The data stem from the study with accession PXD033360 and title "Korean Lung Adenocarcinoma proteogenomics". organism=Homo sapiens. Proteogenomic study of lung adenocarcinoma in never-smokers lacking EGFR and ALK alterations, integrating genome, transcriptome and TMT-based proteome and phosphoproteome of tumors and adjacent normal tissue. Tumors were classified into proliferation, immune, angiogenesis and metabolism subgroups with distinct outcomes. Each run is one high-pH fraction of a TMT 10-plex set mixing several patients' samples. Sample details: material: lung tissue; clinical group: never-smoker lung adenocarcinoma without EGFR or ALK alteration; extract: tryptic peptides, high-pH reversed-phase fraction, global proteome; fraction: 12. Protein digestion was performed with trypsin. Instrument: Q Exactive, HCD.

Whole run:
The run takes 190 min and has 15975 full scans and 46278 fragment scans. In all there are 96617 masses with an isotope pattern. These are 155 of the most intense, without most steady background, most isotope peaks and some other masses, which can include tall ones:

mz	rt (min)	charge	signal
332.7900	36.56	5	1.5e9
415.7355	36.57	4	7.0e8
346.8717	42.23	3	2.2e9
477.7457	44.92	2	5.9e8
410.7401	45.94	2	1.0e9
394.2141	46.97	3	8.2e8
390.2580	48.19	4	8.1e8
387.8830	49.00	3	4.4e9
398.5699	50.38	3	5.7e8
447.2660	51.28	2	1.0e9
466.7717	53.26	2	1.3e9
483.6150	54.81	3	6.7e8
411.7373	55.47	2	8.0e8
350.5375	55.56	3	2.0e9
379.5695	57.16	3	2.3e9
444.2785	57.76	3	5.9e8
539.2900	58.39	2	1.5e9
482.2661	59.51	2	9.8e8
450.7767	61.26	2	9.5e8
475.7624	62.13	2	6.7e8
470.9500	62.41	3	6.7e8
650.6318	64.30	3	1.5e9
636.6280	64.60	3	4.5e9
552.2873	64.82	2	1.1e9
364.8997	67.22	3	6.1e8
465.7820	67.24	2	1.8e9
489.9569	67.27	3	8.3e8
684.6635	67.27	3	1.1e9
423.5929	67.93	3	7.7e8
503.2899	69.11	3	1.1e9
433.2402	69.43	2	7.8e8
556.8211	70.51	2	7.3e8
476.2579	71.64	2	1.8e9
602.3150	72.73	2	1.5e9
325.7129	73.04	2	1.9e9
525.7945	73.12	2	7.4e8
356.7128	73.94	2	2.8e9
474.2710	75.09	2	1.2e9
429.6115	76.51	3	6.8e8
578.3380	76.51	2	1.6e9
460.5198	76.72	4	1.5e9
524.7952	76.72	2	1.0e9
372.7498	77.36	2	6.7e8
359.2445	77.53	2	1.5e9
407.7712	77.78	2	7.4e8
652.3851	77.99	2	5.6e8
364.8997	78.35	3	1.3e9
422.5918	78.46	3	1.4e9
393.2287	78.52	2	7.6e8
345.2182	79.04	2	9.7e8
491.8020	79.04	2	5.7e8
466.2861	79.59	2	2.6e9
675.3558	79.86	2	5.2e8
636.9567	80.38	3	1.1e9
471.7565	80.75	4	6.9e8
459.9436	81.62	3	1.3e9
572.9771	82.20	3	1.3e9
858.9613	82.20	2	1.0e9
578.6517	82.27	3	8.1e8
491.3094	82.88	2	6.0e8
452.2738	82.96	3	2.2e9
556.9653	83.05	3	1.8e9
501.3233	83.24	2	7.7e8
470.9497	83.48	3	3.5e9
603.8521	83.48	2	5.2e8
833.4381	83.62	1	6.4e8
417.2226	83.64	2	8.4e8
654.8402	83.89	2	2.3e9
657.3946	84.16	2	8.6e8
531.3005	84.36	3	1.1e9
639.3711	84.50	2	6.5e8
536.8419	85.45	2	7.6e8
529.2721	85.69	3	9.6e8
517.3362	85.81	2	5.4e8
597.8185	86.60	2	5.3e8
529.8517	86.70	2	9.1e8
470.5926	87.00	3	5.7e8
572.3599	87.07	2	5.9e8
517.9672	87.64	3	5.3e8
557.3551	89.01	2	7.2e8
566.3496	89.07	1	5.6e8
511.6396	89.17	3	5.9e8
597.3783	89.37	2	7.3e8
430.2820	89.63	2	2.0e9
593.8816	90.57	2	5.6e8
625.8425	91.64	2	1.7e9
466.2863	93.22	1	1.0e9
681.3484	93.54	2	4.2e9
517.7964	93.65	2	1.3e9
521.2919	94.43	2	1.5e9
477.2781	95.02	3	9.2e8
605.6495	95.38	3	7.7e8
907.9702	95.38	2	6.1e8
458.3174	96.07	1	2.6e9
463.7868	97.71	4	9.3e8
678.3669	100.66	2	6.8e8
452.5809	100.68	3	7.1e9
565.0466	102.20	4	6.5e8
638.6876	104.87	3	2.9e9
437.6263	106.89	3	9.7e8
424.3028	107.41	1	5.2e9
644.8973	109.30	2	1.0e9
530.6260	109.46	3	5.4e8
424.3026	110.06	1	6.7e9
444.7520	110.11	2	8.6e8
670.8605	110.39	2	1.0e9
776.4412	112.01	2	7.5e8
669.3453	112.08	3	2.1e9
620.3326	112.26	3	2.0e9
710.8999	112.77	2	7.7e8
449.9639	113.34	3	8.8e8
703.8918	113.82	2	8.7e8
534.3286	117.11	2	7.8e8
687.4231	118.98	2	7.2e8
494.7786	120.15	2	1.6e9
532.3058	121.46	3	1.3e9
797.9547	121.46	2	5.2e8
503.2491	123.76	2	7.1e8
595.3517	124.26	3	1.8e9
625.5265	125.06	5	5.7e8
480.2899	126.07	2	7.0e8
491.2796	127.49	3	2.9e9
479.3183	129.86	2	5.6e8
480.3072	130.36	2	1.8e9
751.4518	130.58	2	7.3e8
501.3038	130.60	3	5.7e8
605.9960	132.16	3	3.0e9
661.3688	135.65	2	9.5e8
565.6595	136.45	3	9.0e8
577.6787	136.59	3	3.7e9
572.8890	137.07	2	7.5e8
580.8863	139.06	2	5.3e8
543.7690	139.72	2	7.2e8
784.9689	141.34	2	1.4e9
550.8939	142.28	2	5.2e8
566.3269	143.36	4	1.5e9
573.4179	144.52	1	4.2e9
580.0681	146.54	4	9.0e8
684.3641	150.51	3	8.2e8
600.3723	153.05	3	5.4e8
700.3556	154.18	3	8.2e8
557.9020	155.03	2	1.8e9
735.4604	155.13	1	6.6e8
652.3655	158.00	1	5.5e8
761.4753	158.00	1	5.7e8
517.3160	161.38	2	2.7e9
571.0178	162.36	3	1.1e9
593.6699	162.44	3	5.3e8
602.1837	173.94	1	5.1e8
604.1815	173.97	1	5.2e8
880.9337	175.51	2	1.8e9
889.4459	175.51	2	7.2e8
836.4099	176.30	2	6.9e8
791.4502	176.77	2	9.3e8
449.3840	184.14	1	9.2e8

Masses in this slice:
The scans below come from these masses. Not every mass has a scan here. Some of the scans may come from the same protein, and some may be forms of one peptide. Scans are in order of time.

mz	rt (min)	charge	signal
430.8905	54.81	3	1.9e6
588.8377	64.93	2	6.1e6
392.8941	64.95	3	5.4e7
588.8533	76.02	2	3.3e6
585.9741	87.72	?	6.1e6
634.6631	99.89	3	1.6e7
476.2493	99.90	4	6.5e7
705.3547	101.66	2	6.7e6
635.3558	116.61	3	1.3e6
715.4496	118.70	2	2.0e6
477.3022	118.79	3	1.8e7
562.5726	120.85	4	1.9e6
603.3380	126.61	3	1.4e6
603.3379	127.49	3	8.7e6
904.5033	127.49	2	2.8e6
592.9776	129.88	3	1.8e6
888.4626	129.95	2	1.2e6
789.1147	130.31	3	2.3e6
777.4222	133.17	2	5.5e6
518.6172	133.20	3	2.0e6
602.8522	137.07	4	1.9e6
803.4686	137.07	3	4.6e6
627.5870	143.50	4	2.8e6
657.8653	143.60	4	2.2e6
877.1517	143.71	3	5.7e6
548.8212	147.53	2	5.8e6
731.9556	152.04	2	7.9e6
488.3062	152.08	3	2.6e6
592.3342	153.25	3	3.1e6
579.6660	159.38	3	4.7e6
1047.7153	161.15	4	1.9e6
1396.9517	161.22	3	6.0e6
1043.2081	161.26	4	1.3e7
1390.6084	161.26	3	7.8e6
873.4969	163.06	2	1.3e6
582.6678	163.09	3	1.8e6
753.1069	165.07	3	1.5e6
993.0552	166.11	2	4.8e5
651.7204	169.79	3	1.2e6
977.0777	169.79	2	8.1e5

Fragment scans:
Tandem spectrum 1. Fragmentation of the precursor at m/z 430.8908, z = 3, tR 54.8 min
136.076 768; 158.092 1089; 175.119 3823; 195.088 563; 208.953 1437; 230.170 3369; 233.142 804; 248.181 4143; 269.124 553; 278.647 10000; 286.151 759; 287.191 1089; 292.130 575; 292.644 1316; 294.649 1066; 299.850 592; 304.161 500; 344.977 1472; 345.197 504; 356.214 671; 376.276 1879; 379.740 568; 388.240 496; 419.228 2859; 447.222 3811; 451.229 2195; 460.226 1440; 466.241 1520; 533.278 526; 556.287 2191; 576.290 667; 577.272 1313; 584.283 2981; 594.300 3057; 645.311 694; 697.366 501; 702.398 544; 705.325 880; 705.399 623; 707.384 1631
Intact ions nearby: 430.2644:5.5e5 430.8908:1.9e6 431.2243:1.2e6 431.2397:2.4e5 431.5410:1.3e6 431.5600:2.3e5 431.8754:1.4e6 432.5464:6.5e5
Peak assignments:
175.119,y1
447.222,b2
230.170,intact tag
594.300,y4
584.283,b3
419.228,a2
556.287,a3
707.384,y5
466.241,y3
292.644,b3^2+
577.272,y4-NH3
158.092,y1-NH3
287.191,b1
136.076,Imm-Y
286.151,y2-NH3
576.290,y4-H2O
292.130,int. QY
697.366,b4
Candidate: [TMT6plex]-GC[Carbamidomethyl]HLQYQR 99%
Protein: Transmembrane protein 132A (TMEM132A, Q24JP5)

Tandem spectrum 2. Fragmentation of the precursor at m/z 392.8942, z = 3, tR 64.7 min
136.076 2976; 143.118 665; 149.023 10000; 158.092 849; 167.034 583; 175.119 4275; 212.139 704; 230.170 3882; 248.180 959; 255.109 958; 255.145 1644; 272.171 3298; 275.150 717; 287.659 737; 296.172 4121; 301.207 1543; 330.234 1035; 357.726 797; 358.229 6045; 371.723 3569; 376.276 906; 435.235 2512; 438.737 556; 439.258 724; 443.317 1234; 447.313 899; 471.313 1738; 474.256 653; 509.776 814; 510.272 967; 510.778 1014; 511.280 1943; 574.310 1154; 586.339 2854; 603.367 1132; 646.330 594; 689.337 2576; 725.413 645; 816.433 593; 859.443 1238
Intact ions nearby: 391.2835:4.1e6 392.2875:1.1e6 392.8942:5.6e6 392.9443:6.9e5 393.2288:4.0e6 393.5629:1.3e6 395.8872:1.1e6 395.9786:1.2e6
Peak assignments:
358.229,b2
175.119,y1
296.172,y4^2+
230.170,intact tag
371.723,b5^2+
272.171,y2
136.076,Imm-Y
586.339,b4
689.337,y5-NH3
435.235,y3
471.313,b3
255.145,y2-NH3
301.207,b1
859.443,y7-NH3
443.317,a3
574.310,y4-NH3
330.234,a2
158.092,y1-NH3
287.659,y4-NH3^2+
725.413,b5-NH3
438.737,y7^2+
Candidate: [TMT6plex]-AGIDRYPR 99%
Protein: Large ribosomal subunit protein eL27 (RPL27, P61353)

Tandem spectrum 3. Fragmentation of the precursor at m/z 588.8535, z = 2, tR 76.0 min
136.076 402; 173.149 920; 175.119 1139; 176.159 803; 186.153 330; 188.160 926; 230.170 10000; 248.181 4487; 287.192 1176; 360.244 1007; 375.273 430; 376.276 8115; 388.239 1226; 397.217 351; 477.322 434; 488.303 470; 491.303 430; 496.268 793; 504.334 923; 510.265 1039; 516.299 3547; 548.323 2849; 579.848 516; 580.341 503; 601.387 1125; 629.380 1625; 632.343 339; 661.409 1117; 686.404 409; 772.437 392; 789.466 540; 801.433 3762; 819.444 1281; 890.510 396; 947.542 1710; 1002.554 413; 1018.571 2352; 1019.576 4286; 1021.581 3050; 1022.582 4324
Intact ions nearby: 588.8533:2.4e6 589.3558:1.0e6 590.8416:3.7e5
Peak assignments:
230.170,intact tag
376.276,y1
801.433,b6
516.299,b3
548.323,y3
629.380,b4
388.239,b2
287.192,b1
601.387,a4
661.409,y4
360.244,a2
789.466,y5
579.848,precursor-H2O^2+
580.341,precursor-NH3^2+
488.303,a3
491.303,y2
686.404,b5
890.510,y6
772.437,y5-NH3
Candidate: [TMT6plex]-GTQLGDK[TMT6plex] 99%
Protein: Guided entry of tail-anchored proteins factor CAMLG (CAMLG, P49069)

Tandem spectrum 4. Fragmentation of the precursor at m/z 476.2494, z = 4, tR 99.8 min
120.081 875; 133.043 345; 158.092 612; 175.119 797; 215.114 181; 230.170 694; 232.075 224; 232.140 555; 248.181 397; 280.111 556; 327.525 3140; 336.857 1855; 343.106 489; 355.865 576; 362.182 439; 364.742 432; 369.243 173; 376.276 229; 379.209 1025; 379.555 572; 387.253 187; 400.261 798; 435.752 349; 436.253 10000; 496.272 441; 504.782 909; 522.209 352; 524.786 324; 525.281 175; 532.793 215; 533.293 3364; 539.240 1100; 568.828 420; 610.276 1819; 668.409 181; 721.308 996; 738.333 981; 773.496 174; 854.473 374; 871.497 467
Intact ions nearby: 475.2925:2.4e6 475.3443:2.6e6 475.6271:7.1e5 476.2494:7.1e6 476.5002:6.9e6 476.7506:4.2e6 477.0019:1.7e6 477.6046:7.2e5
Peak assignments:
436.253,b5^2+
533.293,b7^2+
336.857,b6^3+
610.276,y5
539.240,y4
379.209,y3
721.308,y6-NH3
738.333,y6
504.782,b6^2+
120.081,Imm-F
175.119,y1
230.170,intact tag
158.092,y1-NH3
355.865,b7^3+
232.140,y2
871.497,b5
496.272,b6-NH3^2+
362.182,y3-NH3
854.473,b5-NH3
522.209,y4-NH3
133.043,Imm-C(cam)
232.075,int. AC[Carbamidomethyl]
668.409,b3-NH3
215.114,y2-NH3
Candidate: [TMT6plex]-RLWADHGVQAC[Carbamidomethyl]FGR 99%
Protein: Guanine nucleotide-binding protein G(i) subunit alpha-2 (GNAI2, P04899)

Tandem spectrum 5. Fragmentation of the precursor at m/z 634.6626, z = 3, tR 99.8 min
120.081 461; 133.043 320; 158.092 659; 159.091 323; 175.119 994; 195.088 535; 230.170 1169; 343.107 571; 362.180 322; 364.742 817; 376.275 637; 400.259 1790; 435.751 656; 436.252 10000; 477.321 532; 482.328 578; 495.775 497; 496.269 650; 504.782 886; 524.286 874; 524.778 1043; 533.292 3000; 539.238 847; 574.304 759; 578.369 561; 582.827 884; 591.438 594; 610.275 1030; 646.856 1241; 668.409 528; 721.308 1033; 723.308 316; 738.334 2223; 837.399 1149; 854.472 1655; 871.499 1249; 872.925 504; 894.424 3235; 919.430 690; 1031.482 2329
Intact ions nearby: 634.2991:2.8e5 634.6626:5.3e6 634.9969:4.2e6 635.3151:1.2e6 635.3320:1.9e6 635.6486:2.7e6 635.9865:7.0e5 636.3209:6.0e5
The same neutral mass as scan 4, at another charge and at about the same time. Shared peaks include scan 4's b5, b5^2+, b6^2+, b7^2+, y1, y4, y5 and y6.
Peak assignments:
436.252,b5^2+
894.424,y8
533.292,b7^2+
1031.482,y9
738.334,y6
854.472,b5-NH3
871.499,b5
646.856,b9^2+
230.170,intact tag
837.399,y7
524.778,b7-NH3^2+
721.308,y6-NH3
610.275,y5
175.119,y1
504.782,b6^2+
582.827,b8^2+
524.286,b7-H2O^2+
539.238,y4
158.092,y1-NH3
496.269,b6-NH3^2+
482.328,b2-NH3
195.088,int. HG
668.409,b3-NH3
495.775,b6-H2O^2+
120.081,Imm-F
159.091,Imm-W
362.180,y3-NH3
133.043,Imm-C(cam)
Candidate: [TMT6plex]-RLWADHGVQAC[Carbamidomethyl]FGR 99%
Protein: Guanine nucleotide-binding protein G(i) subunit alpha-2 (GNAI2, P04899)

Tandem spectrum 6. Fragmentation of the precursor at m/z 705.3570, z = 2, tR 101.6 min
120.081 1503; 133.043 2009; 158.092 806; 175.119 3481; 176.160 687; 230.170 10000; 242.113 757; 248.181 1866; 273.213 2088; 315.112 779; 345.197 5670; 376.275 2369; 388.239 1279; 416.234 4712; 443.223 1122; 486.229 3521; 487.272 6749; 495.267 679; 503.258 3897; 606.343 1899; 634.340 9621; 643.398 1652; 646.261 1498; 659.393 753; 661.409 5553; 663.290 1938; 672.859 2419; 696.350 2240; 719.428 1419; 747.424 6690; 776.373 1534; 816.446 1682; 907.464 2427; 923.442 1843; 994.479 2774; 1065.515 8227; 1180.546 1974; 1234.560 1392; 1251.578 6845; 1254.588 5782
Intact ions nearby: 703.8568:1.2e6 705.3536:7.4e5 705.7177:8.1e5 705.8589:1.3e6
Peak assignments:
230.170,intact tag
634.340,b4
1065.515,y10
487.272,b3
747.424,b5
345.197,b1
416.234,b2
503.258,y5
486.229,y5-NH3
175.119,y1
994.479,y9
696.350,precursor-H2O^2+
133.043,Imm-C(cam)
663.290,y6
606.343,a4
923.442,y8
776.373,y7
120.081,Imm-F
646.261,y6-NH3
719.428,a5
388.239,a2
158.092,y1-NH3
315.112,int. C[Carbamidomethyl]PG
242.113,int. PGS
Candidate: [TMT6plex]-DAAFIC[Carbamidomethyl]PGSSR 99%
Protein: Hemopexin (HPX, P02790)

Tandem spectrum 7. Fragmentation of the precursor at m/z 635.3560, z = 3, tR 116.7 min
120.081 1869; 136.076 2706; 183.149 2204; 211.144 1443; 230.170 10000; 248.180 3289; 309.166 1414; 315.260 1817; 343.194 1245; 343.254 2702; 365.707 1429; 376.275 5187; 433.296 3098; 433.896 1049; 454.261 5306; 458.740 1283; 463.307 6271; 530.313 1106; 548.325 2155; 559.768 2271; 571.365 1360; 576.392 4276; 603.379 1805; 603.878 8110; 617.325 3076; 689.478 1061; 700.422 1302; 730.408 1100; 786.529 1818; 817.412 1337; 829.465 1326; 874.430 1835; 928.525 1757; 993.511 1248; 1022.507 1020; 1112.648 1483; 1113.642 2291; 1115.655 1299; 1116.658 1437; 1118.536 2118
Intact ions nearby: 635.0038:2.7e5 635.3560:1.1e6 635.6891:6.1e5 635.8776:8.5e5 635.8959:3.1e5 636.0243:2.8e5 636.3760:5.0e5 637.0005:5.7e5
Peak assignments:
230.170,intact tag
463.307,y2
454.261,b2
376.275,y1
576.392,y3
617.325,b3
136.076,Imm-Y
559.768,b8^2+
1118.536,b8
786.529,y5
365.707,b4^2+
309.166,b3^2+
458.740,b6^2+
730.408,b4
689.478,y4
Candidate: [TMT6plex]-SHYLADSDPLISK[TMT6plex] 99%
Protein: Actin-binding LIM protein 3 (ABLIM3, O94929)

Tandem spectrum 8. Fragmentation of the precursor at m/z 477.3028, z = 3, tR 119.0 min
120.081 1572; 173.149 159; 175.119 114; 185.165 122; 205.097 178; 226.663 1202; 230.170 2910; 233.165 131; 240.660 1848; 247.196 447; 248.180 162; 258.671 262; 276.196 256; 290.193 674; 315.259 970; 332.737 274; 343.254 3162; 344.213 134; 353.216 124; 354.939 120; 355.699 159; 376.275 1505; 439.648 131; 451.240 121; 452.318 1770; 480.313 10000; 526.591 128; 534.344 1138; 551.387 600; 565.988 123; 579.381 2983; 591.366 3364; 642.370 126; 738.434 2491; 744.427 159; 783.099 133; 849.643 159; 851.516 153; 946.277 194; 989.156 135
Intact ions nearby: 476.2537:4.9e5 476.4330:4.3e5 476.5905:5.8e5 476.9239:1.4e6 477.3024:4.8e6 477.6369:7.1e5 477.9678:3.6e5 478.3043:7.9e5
Peak assignments:
480.313,b2
591.366,y4
343.254,b1
579.381,b3
230.170,intact tag
738.434,y5
240.660,b2^2+
452.318,a2
120.081,Imm-F
376.275,y1
534.344,y3
315.259,a1
290.193,b3^2+
551.387,a3
258.671,y3-H2O^2+
205.097,int. FG
851.516,y6
Candidate: [TMT6plex]-LHVIFGGTK[TMT6plex] 99%
Protein: Endoplasmic reticulum transmembrane helix translocase (ATP13A1, Q9HD20)

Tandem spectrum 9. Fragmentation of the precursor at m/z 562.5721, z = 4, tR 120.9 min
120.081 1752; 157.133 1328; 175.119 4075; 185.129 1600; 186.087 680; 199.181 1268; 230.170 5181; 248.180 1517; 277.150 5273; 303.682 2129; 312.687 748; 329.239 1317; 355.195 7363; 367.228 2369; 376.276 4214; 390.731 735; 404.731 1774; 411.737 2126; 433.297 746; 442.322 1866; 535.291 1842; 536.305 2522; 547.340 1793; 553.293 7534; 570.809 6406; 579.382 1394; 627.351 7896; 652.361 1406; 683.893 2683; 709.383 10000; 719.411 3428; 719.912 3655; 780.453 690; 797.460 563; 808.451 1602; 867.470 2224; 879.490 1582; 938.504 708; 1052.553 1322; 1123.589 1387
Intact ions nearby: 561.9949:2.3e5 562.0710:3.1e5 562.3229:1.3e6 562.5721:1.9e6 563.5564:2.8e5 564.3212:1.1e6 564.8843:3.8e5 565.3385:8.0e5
Peak assignments:
709.383,b5
627.351,y11^2+
553.293,b3
355.195,b5^2+
570.809,y10^2+
277.150,b3^2+
230.170,intact tag
175.119,y1
719.912,y13^2+ 13C
719.411,y13^2+
683.893,y12^2+
367.228,b1
867.470,y7-NH3
535.291,y9^2+
404.731,b6^2+
808.451,b6
185.129,int. AL
879.490,b7
652.361,b4
1123.589,y10-NH3
157.133,int. AL-CO
1052.553,y9-NH3
938.504,y8-NH3
780.453,a6
186.087,int. AN
797.460,y15^2+
Candidate: [TMT6plex]-HADVGVALLANAPERVVER with an M+2 precursor 99%
Protein: Endoplasmic reticulum transmembrane helix translocase (ATP13A1, Q9HD20)

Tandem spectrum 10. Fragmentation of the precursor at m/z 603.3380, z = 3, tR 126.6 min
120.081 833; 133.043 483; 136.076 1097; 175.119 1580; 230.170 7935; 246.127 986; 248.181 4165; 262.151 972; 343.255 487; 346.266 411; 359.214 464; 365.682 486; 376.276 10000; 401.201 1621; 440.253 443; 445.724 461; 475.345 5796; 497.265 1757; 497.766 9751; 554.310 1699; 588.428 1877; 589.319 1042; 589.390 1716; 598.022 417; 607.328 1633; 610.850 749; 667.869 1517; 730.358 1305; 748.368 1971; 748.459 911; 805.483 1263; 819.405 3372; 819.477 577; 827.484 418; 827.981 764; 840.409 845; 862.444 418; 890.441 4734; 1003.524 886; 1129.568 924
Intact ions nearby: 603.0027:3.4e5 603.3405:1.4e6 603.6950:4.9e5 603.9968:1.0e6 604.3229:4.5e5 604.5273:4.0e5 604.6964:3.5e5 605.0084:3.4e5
Peak assignments:
376.276,y1
230.170,intact tag
475.345,y2
588.428,y3
805.483,y5
748.459,y4
1003.524,b6
133.043,Imm-C(cam)
359.214,b1
Candidate: [TMT6plex]-EHVDRHGC[Carbamidomethyl]IVK[TMT6plex] 99%
Protein: Potassium voltage-gated channel subfamily KQT member 2 (KCNQ2, O43526)

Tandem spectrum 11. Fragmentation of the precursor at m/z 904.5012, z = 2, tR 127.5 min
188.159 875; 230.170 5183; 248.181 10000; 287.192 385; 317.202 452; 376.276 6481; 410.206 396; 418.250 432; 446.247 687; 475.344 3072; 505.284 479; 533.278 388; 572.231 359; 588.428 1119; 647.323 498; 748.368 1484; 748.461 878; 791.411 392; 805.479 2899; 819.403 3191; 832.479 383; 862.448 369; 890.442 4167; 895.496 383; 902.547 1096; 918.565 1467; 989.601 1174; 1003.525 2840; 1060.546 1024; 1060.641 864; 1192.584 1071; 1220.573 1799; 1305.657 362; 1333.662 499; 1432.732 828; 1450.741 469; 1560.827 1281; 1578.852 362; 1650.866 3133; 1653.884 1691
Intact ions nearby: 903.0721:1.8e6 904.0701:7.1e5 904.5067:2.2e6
Same neutral mass as scan 10, in a different charge state. Shared peaks include that scan's b6, y1, y2, y3, y4 and y5.
Peak assignments:
376.276,y1
230.170,intact tag
475.344,y2
805.479,y5
1003.525,b6
1220.573,b8
588.428,y3
1192.584,a8
1060.546,b7
748.461,y4
1432.732,b10
1333.662,b9
895.496,precursor-H2O^2+
Candidate: [TMT6plex]-EHVDRHGC[Carbamidomethyl]IVK[TMT6plex] 98%
Protein: Potassium voltage-gated channel subfamily KQT member 2 (KCNQ2, O43526)

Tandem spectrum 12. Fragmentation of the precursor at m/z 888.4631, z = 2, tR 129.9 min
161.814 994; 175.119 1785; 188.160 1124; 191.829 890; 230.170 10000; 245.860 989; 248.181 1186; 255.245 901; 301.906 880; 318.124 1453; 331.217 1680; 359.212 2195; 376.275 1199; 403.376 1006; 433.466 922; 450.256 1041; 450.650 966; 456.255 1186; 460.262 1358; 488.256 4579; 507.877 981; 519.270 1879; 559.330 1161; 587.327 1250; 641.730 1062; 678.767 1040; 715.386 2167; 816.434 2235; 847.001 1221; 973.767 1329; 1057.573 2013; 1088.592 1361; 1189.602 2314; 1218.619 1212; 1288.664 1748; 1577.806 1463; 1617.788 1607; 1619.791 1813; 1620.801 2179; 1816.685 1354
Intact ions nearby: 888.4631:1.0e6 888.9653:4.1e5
Peak assignments:
230.170,intact tag
488.256,b2
1189.602,y10
816.434,b5
359.212,b1
715.386,b4
1057.573,b7
519.270,y4
175.119,y1
1288.664,y11
331.217,a1
318.124,y2-NH3
460.262,a2
587.327,b3
559.330,a3
Candidate: [TMT6plex]-EEVQTLQAELAC[Carbamidomethyl]R 99%
Protein: Coiled-coil domain-containing protein 186 (CCDC186, Q7Z3E2)

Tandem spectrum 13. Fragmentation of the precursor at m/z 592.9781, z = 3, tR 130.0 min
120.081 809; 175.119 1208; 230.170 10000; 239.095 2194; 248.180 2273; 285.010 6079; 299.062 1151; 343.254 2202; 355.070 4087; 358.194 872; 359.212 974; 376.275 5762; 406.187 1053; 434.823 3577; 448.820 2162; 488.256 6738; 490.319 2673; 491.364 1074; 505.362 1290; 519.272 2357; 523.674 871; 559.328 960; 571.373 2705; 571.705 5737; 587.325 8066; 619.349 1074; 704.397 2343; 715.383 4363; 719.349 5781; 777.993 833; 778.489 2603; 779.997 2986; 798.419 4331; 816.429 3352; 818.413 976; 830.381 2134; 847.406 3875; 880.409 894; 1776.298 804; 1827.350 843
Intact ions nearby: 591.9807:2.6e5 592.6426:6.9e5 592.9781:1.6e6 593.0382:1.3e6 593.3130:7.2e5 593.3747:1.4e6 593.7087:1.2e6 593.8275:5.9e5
Peak assignments:
230.170,intact tag
587.325,b3
488.256,b2
719.349,y6
715.383,b4
798.419,b5-H2O
847.406,y7
816.429,b5
519.272,y4
830.381,y7-NH3
175.119,y1
406.187,y3
359.212,b1
559.328,a3
Candidate: [TMT6plex]-EEVQTLQAELAC[Carbamidomethyl]R with an M+1 precursor 99%
Protein: Coiled-coil domain-containing protein 186 (CCDC186, Q7Z3E2)

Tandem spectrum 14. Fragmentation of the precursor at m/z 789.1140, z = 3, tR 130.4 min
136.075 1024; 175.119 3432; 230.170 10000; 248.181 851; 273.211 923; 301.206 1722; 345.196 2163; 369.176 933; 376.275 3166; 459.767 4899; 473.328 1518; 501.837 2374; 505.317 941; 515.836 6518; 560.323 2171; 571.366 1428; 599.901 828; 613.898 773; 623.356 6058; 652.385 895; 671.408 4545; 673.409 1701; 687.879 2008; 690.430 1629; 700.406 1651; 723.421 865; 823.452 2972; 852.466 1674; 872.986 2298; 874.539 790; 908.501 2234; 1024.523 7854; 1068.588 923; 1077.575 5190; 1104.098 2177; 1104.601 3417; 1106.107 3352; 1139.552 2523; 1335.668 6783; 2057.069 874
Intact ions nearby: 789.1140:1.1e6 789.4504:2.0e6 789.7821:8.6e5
Peak assignments:
230.170,intact tag
1024.523,y9
1335.668,y12
515.836,b6^2+
671.408,b9^2+
175.119,y1
823.452,b12^2+
1139.552,y10
872.986,b13^2+
908.501,b14^2+
560.323,b4
301.206,b1
673.409,b5
136.075,Imm-Y
273.211,a1
613.898,b8^2+
Candidate: [TMT6plex]-ATTGLK[TMT6plex]PVDSGC[Carbamidomethyl]VAYVLR 99%
Protein: Endoplasmic reticulum transmembrane helix translocase (ATP13A1, Q9HD20)

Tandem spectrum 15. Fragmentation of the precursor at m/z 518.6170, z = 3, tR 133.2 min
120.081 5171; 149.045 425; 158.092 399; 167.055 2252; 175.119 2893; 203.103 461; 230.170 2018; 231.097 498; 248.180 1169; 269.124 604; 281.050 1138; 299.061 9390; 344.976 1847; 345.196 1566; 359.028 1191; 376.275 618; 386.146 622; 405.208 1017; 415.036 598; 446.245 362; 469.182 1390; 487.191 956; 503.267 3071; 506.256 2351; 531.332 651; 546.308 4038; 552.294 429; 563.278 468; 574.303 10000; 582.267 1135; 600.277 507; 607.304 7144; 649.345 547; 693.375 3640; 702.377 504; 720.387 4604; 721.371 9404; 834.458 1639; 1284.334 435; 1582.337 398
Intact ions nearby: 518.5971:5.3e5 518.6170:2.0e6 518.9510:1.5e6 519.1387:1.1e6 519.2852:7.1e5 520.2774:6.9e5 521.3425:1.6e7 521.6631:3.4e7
Peak assignments:
574.303,b4
721.371,b5
607.304,y5
120.081,Imm-F
720.387,y6
546.308,a4
693.375,a5
503.267,b3
175.119,y1
506.256,y4
230.170,intact tag
834.458,b6
345.196,b1
405.208,y3
702.377,y6-H2O
231.097,int. TE
203.103,int. TT
158.092,y1-NH3
446.245,b2
Candidate: [TMT6plex]-DTGAFLLTTTER 99%
Protein: Docking protein 3 (DOK3, Q7L591)

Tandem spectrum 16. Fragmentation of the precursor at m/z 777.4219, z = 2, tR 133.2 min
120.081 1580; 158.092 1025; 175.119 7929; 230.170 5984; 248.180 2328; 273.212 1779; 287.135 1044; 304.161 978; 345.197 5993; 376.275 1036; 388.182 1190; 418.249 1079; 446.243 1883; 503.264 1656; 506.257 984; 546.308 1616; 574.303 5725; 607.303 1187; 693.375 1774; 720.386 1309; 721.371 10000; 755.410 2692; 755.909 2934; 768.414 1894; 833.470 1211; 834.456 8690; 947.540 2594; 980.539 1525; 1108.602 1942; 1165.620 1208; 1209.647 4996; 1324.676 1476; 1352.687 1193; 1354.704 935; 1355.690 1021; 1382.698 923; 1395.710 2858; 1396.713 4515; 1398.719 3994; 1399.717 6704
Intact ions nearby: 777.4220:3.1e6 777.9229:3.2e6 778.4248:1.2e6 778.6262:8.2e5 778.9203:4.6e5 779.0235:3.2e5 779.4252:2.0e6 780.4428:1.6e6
The same neutral mass as scan 15, in a different charge state and at about the same time. The peaks in common include that scan's b3, b4, b5, b6, y1, y4, y5 and y6.
Peak assignments:
721.371,b5
834.456,b6
175.119,y1
345.197,b1
230.170,intact tag
574.303,b4
1209.647,y11
947.540,b7
1108.602,y10
768.414,precursor-H2O^2+
446.243,b2
693.375,a5
503.264,b3
546.308,a4
120.081,Imm-F
980.539,y8
720.386,y6
833.470,y7
388.182,y3-NH3
607.303,y5
418.249,a2
287.135,y2-NH3
158.092,y1-NH3
506.257,y4
304.161,y2
Candidate: [TMT6plex]-DTGAFLLTTTER 99%
Protein: Docking protein 3 (DOK3, Q7L591)

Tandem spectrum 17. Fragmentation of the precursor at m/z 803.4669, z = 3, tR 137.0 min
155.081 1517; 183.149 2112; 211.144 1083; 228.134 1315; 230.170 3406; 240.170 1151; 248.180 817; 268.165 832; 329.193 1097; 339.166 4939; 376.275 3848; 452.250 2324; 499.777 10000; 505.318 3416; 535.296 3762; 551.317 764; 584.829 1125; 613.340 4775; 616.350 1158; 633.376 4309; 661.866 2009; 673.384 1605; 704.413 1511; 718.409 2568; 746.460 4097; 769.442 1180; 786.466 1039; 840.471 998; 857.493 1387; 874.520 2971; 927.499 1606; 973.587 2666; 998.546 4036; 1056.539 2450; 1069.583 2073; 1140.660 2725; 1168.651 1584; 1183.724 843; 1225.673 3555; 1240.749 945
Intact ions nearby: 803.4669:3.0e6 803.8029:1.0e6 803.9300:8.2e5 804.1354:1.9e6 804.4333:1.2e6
Peak assignments:
499.777,b7^2+
613.340,b10^2+
633.376,y3
746.460,y4
998.546,b7
376.275,y1
535.296,b8^2+
1225.673,b10
505.318,y2
230.170,intact tag
874.520,y5
1140.660,a9
973.587,y6
718.409,b12^2+
183.149,int. LP-CO
1069.583,b8
661.866,b11^2+
673.384,b4
1168.651,b9
155.081,int. GP
857.493,y5-NH3
228.134,int. VQ
769.442,b5-NH3
616.350,y3-NH3
584.829,b9^2+
211.144,int. LP
786.466,b5
1240.749,y9
1183.724,y8
268.165,int. GPI
Candidate: [TMT6plex]-RSAELPDAVGPIVQLQEK[TMT6plex] 99%
Protein: KH domain-containing RNA-binding protein QKI (QKI, Q96PU8)

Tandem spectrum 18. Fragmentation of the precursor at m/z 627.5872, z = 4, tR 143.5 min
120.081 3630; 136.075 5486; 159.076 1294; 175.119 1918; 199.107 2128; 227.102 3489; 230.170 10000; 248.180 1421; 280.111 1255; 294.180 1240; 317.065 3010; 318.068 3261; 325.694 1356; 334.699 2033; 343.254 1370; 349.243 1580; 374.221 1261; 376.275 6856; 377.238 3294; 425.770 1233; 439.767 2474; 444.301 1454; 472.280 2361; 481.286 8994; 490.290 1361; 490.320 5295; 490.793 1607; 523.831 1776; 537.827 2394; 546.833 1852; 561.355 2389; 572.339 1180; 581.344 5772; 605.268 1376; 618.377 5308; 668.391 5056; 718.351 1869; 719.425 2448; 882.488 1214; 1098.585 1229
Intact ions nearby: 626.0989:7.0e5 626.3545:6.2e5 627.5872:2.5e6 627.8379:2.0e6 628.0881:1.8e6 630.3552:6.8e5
Peak assignments:
230.170,intact tag
481.286,b7-H2O^2+
376.275,y1
136.075,Imm-Y
618.377,y4
490.320,y2
668.391,b4
120.081,Imm-F
227.102,int. PE
439.767,b6^2+
719.425,y5
537.827,b8-H2O^2+
561.355,y3
199.107,int. PE-CO
334.699,b4^2+
546.833,b8^2+
490.793,b7^2+ 13C
444.301,b2
343.254,b1
490.290,b7^2+
325.694,b4-H2O^2+
159.076,int. TG
374.221,b5-H2O^2+
882.488,y6
Candidate: [TMT6plex]-ITHSPLTIC[Carbamidomethyl]FPEYTGANK[TMT6plex] 99%
Protein: Guanine nucleotide-binding protein G(i) subunit alpha-2 (GNAI2, P04899)

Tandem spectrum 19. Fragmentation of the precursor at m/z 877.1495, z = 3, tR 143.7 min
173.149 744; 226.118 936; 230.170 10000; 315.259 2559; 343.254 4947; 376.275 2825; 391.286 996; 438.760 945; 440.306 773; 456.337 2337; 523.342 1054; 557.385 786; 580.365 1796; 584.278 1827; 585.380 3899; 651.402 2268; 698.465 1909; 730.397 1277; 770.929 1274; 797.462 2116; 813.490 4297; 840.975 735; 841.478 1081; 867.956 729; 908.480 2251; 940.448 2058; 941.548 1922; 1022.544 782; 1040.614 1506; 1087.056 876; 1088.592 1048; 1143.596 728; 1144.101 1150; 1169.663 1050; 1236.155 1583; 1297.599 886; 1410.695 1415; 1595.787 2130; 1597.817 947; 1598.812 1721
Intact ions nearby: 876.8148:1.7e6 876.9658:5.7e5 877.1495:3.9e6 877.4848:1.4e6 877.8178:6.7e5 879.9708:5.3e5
Peak assignments:
230.170,intact tag
343.254,b1
813.490,b5
585.380,b3
376.275,y1
315.259,a1
456.337,b2
651.402,y4
908.480,y15^2+
941.548,b6
698.465,b4
580.365,y3
1040.614,b7
730.397,y12^2+
770.929,b12^2+
1144.101,y19^2+ 13C
523.342,y2
1169.663,b8
1088.592,y8
438.760,y6^2+
226.118,int. PQ
1087.056,y18^2+
557.385,a3
1022.544,y17^2+
867.956,b14-H2O^2+
1143.596,y19^2+
Candidate: [TMT6plex]-LLELDQVEGTGRPDPQAGFK[TMT6plex] with an M+1 precursor 99%
Protein: Docking protein 3 (DOK3, Q7L591)

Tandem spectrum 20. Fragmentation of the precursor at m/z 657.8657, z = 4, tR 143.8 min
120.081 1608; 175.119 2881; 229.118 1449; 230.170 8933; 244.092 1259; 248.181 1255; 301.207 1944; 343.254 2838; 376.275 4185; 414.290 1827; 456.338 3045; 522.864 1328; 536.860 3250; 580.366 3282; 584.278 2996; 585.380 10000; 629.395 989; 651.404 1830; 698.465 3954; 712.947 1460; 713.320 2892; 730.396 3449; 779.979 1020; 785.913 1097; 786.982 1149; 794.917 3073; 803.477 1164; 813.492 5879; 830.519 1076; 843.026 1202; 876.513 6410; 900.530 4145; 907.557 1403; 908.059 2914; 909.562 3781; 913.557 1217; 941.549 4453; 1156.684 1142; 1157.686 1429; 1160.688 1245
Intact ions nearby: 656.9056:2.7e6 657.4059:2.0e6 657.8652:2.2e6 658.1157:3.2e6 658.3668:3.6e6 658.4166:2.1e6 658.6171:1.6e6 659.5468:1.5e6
Peak assignments:
585.380,b3
230.170,intact tag
876.513,y6
813.492,b5
941.549,b6
376.275,y1
698.465,b4
730.396,y12^2+
580.366,y3
794.917,y13^2+
456.338,b2
343.254,b1
651.404,y4
120.081,Imm-F
229.118,int. LD
244.092,int. DQ
913.557,a6
785.913,y13-H2O^2+
Candidate: [TMT6plex]-LLELDQVEGTGRPDPQAGFK[TMT6plex] 99%
Protein: Docking protein 3 (DOK3, Q7L591)

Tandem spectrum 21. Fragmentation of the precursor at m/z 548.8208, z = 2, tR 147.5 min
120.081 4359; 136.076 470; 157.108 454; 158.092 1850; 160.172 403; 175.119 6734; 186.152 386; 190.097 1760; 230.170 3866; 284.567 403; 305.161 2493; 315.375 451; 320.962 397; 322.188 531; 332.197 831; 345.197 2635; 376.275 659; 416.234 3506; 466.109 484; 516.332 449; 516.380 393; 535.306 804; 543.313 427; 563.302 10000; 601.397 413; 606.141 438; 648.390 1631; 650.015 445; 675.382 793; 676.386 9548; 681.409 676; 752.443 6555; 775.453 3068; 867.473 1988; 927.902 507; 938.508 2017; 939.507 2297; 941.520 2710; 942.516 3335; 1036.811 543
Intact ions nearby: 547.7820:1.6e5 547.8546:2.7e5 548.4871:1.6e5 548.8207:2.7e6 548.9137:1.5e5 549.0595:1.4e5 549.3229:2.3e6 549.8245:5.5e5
Peak assignments:
563.302,b3
676.386,b4
175.119,y1
752.443,y6
120.081,Imm-F
230.170,intact tag
416.234,b2
775.453,b5
345.197,b1
305.161,y2-NH3
158.092,y1-NH3
648.390,a4
332.197,int. AFL
535.306,a3
681.409,y5
322.188,y2
157.108,y1-H2O
516.332,y4-H2O
Candidate: [TMT6plex]-DAFLVFR 99%
Protein: Brefeldin A-inhibited guanine nucleotide-exchange protein 2 (ARFGEF2, Q9Y6D5) (or a close relative)

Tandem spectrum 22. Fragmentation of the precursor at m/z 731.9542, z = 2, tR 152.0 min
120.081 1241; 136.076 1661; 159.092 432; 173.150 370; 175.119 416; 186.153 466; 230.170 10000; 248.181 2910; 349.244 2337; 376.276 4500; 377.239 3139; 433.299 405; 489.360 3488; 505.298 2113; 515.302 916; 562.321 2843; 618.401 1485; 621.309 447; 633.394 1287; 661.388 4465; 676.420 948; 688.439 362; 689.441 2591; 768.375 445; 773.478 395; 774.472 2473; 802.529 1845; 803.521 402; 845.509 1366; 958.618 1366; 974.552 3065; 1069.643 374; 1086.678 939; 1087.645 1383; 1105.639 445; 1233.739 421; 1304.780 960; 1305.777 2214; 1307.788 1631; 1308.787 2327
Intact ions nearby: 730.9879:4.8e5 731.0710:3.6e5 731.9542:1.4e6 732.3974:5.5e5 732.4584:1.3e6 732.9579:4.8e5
Peak assignments:
230.170,intact tag
376.276,y1
661.388,b4
489.360,y2
377.239,b1
974.552,b7
562.321,b3
689.441,y4
774.472,b5
349.244,a1
505.298,b2
802.529,y5
618.401,y3
1087.645,b8
845.509,b6
958.618,y7
633.394,a4
120.081,Imm-F
1086.678,y8
Candidate: [TMT6plex]-FQGVIAELK[TMT6plex] 99%
Protein: Collagen alpha-1(XVIII) chain (COL18A1, P39060)

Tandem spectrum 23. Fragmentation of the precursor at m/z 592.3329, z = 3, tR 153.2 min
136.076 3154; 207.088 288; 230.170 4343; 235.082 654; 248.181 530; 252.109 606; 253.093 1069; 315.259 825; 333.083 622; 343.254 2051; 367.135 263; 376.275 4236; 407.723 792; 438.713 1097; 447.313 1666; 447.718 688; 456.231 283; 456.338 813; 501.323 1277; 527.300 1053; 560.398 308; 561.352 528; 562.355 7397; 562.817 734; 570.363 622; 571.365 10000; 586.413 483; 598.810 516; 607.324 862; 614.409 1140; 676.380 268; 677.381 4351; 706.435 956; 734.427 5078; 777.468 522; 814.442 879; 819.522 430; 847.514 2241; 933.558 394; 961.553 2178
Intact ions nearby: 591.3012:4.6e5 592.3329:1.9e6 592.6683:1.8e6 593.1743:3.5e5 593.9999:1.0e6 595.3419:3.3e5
Peak assignments:
571.365,b3
562.355,y2
734.427,b4
677.381,y3
230.170,intact tag
376.275,y1
136.076,Imm-Y
847.514,b5
961.553,b6
343.254,b1
253.093,int. HD
706.435,a4
814.442,y4
607.324,b8^2+
315.259,a1
456.338,b2
407.723,y4^2+
252.109,int. NH
598.810,b8-NH3^2+
819.522,a5
933.558,a6
456.231,y5-NH3^2+
367.135,int. NHD
Candidate: [TMT6plex]-LLDYLNHDWK[TMT6plex] 99%
Protein: Intermembrane lipid transfer protein VPS13A (VPS13A, Q96RL7)

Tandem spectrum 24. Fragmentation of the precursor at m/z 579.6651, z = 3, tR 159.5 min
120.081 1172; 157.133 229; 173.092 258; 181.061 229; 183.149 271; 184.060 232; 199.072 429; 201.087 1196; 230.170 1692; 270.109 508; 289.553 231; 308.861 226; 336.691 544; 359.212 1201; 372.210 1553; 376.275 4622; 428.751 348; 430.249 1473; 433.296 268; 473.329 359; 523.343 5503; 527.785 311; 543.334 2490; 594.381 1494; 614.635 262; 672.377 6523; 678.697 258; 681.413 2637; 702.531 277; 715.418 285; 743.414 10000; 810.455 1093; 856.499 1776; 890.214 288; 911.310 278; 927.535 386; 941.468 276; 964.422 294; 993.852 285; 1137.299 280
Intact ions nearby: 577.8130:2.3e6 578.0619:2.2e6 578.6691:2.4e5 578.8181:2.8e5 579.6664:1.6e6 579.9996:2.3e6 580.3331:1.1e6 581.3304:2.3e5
Peak assignments:
743.414,b5
672.377,b4
523.343,y2
376.275,y1
681.413,y4
543.334,b3
856.499,b6
230.170,intact tag
594.381,y3
430.249,b2
359.212,b1
201.087,int. EA
120.081,Imm-F
810.455,y5
927.535,b7
715.418,a5
173.092,int. EA-CO
Candidate: [TMT6plex]-EAIEAIAESAFK[TMT6plex] 99%
Protein: 1-phosphatidylinositol 4,5-bisphosphate phosphodiesterase beta-2 (PLCB2, Q00722)

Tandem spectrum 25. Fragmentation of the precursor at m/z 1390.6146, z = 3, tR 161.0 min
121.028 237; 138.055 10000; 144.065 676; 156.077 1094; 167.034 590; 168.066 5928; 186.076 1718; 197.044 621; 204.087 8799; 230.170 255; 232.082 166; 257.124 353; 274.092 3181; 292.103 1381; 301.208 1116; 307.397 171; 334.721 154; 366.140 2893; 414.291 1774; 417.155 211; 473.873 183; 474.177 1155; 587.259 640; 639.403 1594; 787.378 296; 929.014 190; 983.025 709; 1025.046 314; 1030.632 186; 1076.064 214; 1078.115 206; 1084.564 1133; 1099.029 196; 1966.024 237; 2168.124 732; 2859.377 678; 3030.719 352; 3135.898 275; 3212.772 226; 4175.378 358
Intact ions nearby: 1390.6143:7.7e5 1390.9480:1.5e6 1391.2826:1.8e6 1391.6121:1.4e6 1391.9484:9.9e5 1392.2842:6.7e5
Peak assignments:
138.055,HexNAc fragment oxonium
204.087,HexNAc oxonium
168.066,HexNAc-2H2O oxonium
274.092,NeuAc-H2O oxonium
366.140,HexHexNAc oxonium
414.291,b2
186.076,HexNAc-H2O oxonium
639.403,b4
292.103,NeuAc oxonium
474.177,y4
1084.564,Y1^2+
301.208,b1
156.077,y1
2168.124,Y1
983.025,Y0^2+
144.065,HexNAc fragment oxonium
587.259,y5
257.124,y2
787.378,y7
230.170,intact tag
417.155,y3
Candidate: [TMT6plex]-ALPQPQN[Glycan:HexNAc4Hex5NeuAc2]VTSLLGC[Carbamidomethyl]TH 90%
Protein: Hemopexin (HPX, P02790)

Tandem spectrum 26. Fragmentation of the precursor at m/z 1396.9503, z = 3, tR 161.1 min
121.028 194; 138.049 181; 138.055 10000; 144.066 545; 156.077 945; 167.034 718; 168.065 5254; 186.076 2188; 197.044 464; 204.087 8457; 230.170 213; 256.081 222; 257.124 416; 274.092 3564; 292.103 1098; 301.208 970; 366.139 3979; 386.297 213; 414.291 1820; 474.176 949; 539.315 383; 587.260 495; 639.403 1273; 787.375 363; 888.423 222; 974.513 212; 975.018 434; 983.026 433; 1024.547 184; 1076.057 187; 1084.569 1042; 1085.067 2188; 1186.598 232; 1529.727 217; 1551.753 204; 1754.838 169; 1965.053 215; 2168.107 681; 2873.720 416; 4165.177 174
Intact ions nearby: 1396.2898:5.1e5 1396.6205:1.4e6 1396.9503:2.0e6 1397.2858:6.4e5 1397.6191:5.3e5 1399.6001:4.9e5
Peak assignments:
138.055,HexNAc fragment oxonium
204.087,HexNAc oxonium
168.065,HexNAc-2H2O oxonium
366.139,HexHexNAc oxonium
186.076,HexNAc-H2O oxonium
1085.067,Y1^2+ 13C
414.291,b2
639.403,b4
1084.569,Y1^2+
301.208,b1
474.176,y4
156.077,y1
2168.107,Y1
144.066,HexNAc fragment oxonium
587.260,y5
983.026,Y0^2+
257.124,y2
787.375,y7
888.423,y8
1965.053,Y0
230.170,intact tag
386.297,a2
1551.753,y14
Candidate: [TMT6plex]-ALPQPQNVTSLLGC[Carbamidomethyl]TH, glycosylated (about 2223 Da of glycan, composition uncertain), taking the precursor as the M+1 isotope peak 90%
Protein: Hemopexin (HPX, P02790)

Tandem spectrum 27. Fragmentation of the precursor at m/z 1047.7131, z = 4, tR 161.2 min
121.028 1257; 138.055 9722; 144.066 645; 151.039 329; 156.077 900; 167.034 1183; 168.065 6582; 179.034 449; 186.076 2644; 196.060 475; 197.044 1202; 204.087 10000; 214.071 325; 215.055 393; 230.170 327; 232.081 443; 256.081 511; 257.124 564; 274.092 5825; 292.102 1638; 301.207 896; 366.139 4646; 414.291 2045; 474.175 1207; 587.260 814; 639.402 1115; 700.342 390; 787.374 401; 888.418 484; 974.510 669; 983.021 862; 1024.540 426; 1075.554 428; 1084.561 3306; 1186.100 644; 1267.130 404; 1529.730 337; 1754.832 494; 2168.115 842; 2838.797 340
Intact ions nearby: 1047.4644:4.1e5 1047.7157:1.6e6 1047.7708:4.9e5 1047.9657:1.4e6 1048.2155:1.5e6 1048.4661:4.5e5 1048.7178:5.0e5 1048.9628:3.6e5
Peak assignments:
204.087,HexNAc oxonium
138.055,HexNAc fragment oxonium
168.065,HexNAc-2H2O oxonium
366.139,HexHexNAc oxonium
1084.561,Y1^2+
186.076,HexNAc-H2O oxonium
414.291,b2
474.175,y4
639.402,b4
156.077,y1
301.207,b1
983.021,Y0^2+
2168.115,Y1
587.260,y5
144.066,HexNAc fragment oxonium
1186.100,Y2^2+
257.124,y2
888.418,y8
1267.130,Y3^2+
787.374,y7
700.342,y6
230.170,intact tag
Candidate: [TMT6plex]-ALPQPQNVTSLLGC[Carbamidomethyl]TH carrying about 2223 Da of N-glycan of unsettled composition 90%
Protein: Hemopexin (HPX, P02790)

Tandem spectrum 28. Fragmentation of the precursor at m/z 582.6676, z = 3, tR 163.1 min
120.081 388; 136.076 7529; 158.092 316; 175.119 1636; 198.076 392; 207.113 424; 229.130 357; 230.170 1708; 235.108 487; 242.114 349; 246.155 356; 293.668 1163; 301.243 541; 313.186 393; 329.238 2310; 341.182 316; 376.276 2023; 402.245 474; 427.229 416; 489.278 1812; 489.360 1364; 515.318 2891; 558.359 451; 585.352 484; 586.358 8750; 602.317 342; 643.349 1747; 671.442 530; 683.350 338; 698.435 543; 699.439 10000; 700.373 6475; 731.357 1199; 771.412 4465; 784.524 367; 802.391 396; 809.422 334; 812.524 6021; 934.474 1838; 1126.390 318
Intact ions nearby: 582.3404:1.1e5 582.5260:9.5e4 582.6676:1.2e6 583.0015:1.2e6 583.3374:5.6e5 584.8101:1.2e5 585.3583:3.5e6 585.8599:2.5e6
Peak assignments:
699.439,b4
586.358,b3
136.076,Imm-Y
700.373,y8
812.524,b5
771.412,y9
515.318,b2
329.238,b1
934.474,y10
489.278,y5
643.349,y7
230.170,intact tag
175.119,y1
293.668,y6^2+
301.243,a1
671.442,a4
235.108,int. YA
402.245,y4
558.359,a3
207.113,int. YA-CO
784.524,a5
229.130,y2-NH3
246.155,y2
242.114,int. GPS
683.350,y8-NH3
158.092,y1-NH3
341.182,int. PSGV
Candidate: [TMT6plex]-VWALLYAGGPSGVAR 99%
Protein: Docking protein 3 (DOK3, Q7L591)

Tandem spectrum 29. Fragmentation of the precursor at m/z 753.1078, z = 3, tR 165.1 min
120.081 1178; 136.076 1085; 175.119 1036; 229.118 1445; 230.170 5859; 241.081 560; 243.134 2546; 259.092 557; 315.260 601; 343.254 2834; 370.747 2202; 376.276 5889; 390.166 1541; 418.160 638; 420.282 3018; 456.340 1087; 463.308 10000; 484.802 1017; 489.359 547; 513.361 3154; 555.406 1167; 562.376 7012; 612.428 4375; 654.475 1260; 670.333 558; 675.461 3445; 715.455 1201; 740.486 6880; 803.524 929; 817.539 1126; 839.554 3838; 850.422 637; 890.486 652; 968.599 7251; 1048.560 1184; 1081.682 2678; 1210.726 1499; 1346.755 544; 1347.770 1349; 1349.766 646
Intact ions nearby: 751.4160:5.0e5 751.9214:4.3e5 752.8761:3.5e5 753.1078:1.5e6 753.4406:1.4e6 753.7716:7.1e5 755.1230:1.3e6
Peak assignments:
463.308,y2
968.599,b7
562.376,y3
740.486,b5
376.276,y1
230.170,intact tag
612.428,b4
839.554,b6
675.461,y4
513.361,b3
343.254,b1
1081.682,b8
243.134,int. EL
1210.726,b9
229.118,int. VE
803.524,y6
315.260,a1
241.081,int. EE-H2O
259.092,int. EE
Candidate: [TMT6plex]-LGLVQVELEEDGALVSK[TMT6plex] 99%
Protein: Protein adenylyltransferase SelO, mitochondrial (SELENOO, Q9BVL4)

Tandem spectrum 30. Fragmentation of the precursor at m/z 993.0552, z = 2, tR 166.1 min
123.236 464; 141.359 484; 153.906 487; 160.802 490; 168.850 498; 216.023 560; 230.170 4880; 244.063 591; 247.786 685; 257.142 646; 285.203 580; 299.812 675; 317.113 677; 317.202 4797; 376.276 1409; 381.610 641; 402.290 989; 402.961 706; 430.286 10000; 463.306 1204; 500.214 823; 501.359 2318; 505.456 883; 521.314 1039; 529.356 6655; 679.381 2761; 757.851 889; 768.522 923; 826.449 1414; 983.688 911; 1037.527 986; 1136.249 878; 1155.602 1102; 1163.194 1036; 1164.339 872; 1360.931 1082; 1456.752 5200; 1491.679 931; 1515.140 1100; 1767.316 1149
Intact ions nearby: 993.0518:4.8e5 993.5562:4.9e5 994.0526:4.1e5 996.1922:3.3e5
Peak assignments:
430.286,b2
529.356,b3
1456.752,y11
230.170,intact tag
317.202,b1
679.381,y4
501.359,a3
826.449,y5
376.276,y1
463.306,y2
1155.602,y8
402.290,a2
1037.527,y7-NH3
Candidate: [TMT6plex]-SLVPGFTDIFSESK[TMT6plex] 99%
Protein: Zinc finger ZZ-type and EF-hand domain-containing protein 1 (ZZEF1, O43149)

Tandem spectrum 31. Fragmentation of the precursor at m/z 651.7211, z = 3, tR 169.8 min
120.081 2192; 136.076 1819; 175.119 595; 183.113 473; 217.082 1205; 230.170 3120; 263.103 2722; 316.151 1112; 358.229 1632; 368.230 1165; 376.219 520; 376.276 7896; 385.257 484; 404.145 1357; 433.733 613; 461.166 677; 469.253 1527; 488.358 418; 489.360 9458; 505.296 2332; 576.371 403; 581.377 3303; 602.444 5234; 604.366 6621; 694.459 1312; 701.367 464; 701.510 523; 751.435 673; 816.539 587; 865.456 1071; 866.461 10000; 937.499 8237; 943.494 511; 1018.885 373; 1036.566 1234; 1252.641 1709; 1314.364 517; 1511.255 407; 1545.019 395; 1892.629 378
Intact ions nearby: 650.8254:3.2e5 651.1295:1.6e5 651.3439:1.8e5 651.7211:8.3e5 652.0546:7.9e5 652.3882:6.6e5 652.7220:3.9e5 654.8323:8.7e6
Peak assignments:
866.461,b5
489.360,y2
937.499,b6
376.276,y1
604.366,b3
602.444,y3
230.170,intact tag
263.103,int. FD
505.296,b2
120.081,Imm-F
1252.641,b9
358.229,b1
1036.566,b7
217.082,int. TD
316.151,int. VTD
751.435,b4
816.539,y5
701.510,y4
576.371,a3
Candidate: [TMT6plex]-QFVFDAVTDVIIK[TMT6plex] 99%
Protein: Guanine nucleotide-binding protein G(i) subunit alpha-2 (GNAI2, P04899) (or a close relative)

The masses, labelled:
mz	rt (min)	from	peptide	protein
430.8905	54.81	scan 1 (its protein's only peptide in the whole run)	[TMT6plex]-GC[Carbamidomethyl]HLQYQR	TMEM132A (rests on one peptide)
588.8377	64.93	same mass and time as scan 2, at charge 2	[TMT6plex]-AGIDRYPR	RPL27
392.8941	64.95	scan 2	[TMT6plex]-AGIDRYPR	RPL27
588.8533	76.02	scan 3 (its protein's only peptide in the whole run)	[TMT6plex]-GTQLGDK[TMT6plex]	CAMLG (rests on one peptide)
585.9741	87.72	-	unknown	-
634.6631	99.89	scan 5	[TMT6plex]-RLWADHGVQAC[Carbamidomethyl]FGR	GNAI2
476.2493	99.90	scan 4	[TMT6plex]-RLWADHGVQAC[Carbamidomethyl]FGR	GNAI2
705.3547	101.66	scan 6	[TMT6plex]-DAAFIC[Carbamidomethyl]PGSSR	HPX
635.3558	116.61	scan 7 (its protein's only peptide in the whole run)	[TMT6plex]-SHYLADSDPLISK[TMT6plex]	ABLIM3 (rests on one peptide)
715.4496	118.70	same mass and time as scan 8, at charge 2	[TMT6plex]-LHVIFGGTK[TMT6plex]	ATP13A1
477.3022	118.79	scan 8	[TMT6plex]-LHVIFGGTK[TMT6plex]	ATP13A1
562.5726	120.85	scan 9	[TMT6plex]-HADVGVALLANAPERVVER with an M+2 precursor	ATP13A1
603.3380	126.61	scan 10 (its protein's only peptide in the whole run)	[TMT6plex]-EHVDRHGC[Carbamidomethyl]IVK[TMT6plex]	KCNQ2 (rests on one peptide)
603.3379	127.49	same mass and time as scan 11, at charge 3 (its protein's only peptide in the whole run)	[TMT6plex]-EHVDRHGC[Carbamidomethyl]IVK[TMT6plex]	KCNQ2 (rests on one peptide)
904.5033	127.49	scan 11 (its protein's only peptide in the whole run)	[TMT6plex]-EHVDRHGC[Carbamidomethyl]IVK[TMT6plex]	KCNQ2 (rests on one peptide)
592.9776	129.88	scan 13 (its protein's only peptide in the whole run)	[TMT6plex]-EEVQTLQAELAC[Carbamidomethyl]R with an M+1 precursor	CCDC186 (rests on one peptide)
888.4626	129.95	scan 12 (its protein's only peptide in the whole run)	[TMT6plex]-EEVQTLQAELAC[Carbamidomethyl]R	CCDC186 (rests on one peptide)
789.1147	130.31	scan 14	[TMT6plex]-ATTGLK[TMT6plex]PVDSGC[Carbamidomethyl]VAYVLR	ATP13A1
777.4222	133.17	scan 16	[TMT6plex]-DTGAFLLTTTER	DOK3
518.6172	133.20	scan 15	[TMT6plex]-DTGAFLLTTTER	DOK3
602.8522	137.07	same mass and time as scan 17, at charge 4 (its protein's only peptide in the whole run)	[TMT6plex]-RSAELPDAVGPIVQLQEK[TMT6plex]	QKI (rests on one peptide)
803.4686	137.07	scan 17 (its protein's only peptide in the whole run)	[TMT6plex]-RSAELPDAVGPIVQLQEK[TMT6plex]	QKI (rests on one peptide)
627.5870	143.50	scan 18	[TMT6plex]-ITHSPLTIC[Carbamidomethyl]FPEYTGANK[TMT6plex]	GNAI2
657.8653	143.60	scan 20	[TMT6plex]-LLELDQVEGTGRPDPQAGFK[TMT6plex]	DOK3
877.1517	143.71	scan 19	[TMT6plex]-LLELDQVEGTGRPDPQAGFK[TMT6plex] with an M+1 precursor	DOK3
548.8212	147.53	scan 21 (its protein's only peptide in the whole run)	[TMT6plex]-DAFLVFR	ARFGEF2 (or a close relative) (rests on one peptide)
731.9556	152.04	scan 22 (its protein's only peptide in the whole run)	[TMT6plex]-FQGVIAELK[TMT6plex]	COL18A1 (rests on one peptide)
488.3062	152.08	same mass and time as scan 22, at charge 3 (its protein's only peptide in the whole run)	[TMT6plex]-FQGVIAELK[TMT6plex]	COL18A1 (rests on one peptide)
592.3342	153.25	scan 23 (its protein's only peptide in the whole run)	[TMT6plex]-LLDYLNHDWK[TMT6plex]	VPS13A (rests on one peptide)
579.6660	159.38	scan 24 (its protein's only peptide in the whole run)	[TMT6plex]-EAIEAIAESAFK[TMT6plex]	PLCB2 (rests on one peptide)
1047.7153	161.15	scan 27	[TMT6plex]-ALPQPQNVTSLLGC[Carbamidomethyl]TH carrying about 2223 Da of N-glycan of unsettled composition	HPX
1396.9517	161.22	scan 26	[TMT6plex]-ALPQPQNVTSLLGC[Carbamidomethyl]TH with an N-glycan of about 2223 Da, composition not settled, taking the precursor as the M+1 isotope peak	HPX
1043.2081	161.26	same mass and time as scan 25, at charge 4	[TMT6plex]-ALPQPQN[Glycan:HexNAc4Hex5NeuAc2]VTSLLGC[Carbamidomethyl]TH	HPX
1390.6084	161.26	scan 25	[TMT6plex]-ALPQPQN[Glycan:HexNAc4Hex5NeuAc2]VTSLLGC[Carbamidomethyl]TH	HPX
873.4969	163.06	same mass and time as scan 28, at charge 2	[TMT6plex]-VWALLYAGGPSGVAR	DOK3
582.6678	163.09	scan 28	[TMT6plex]-VWALLYAGGPSGVAR	DOK3
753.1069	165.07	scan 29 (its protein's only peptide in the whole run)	[TMT6plex]-LGLVQVELEEDGALVSK[TMT6plex]	SELENOO (rests on one peptide)
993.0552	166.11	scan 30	[TMT6plex]-SLVPGFTDIFSESK[TMT6plex]	ZZEF1
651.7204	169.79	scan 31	[TMT6plex]-QFVFDAVTDVIIK[TMT6plex]	GNAI2 (or a close relative)
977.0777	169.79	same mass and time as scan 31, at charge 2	[TMT6plex]-QFVFDAVTDVIIK[TMT6plex]	GNAI2 (or a close relative)

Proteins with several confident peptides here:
- Scans 4, 5, 18 and 31: 3 peptides of Guanine nucleotide-binding protein G(i) subunit alpha-2 (GNAI2, P04899). These scans cover residues 130-143, 279-296 and 334-346 of its 355 residues. 1 of the peptides could also come from a close relative.
- Scans 6, 25, 26 and 27: 2 peptides of Hemopexin (HPX, P02790). These scans cover residues 361-371 and 447-462 of its 462 residues.
- Scans 8, 9 and 14: 3 peptides of Endoplasmic reticulum transmembrane helix translocase (ATP13A1, Q9HD20). These scans cover residues 381-389, 399-416 and 874-892 of its 1204 residues.
- Scans 15, 16, 19, 20 and 28: 3 peptides of Docking protein 3 (DOK3, Q7L591). These scans cover residues 84-98, 147-158 and 456-475 of its 496 residues.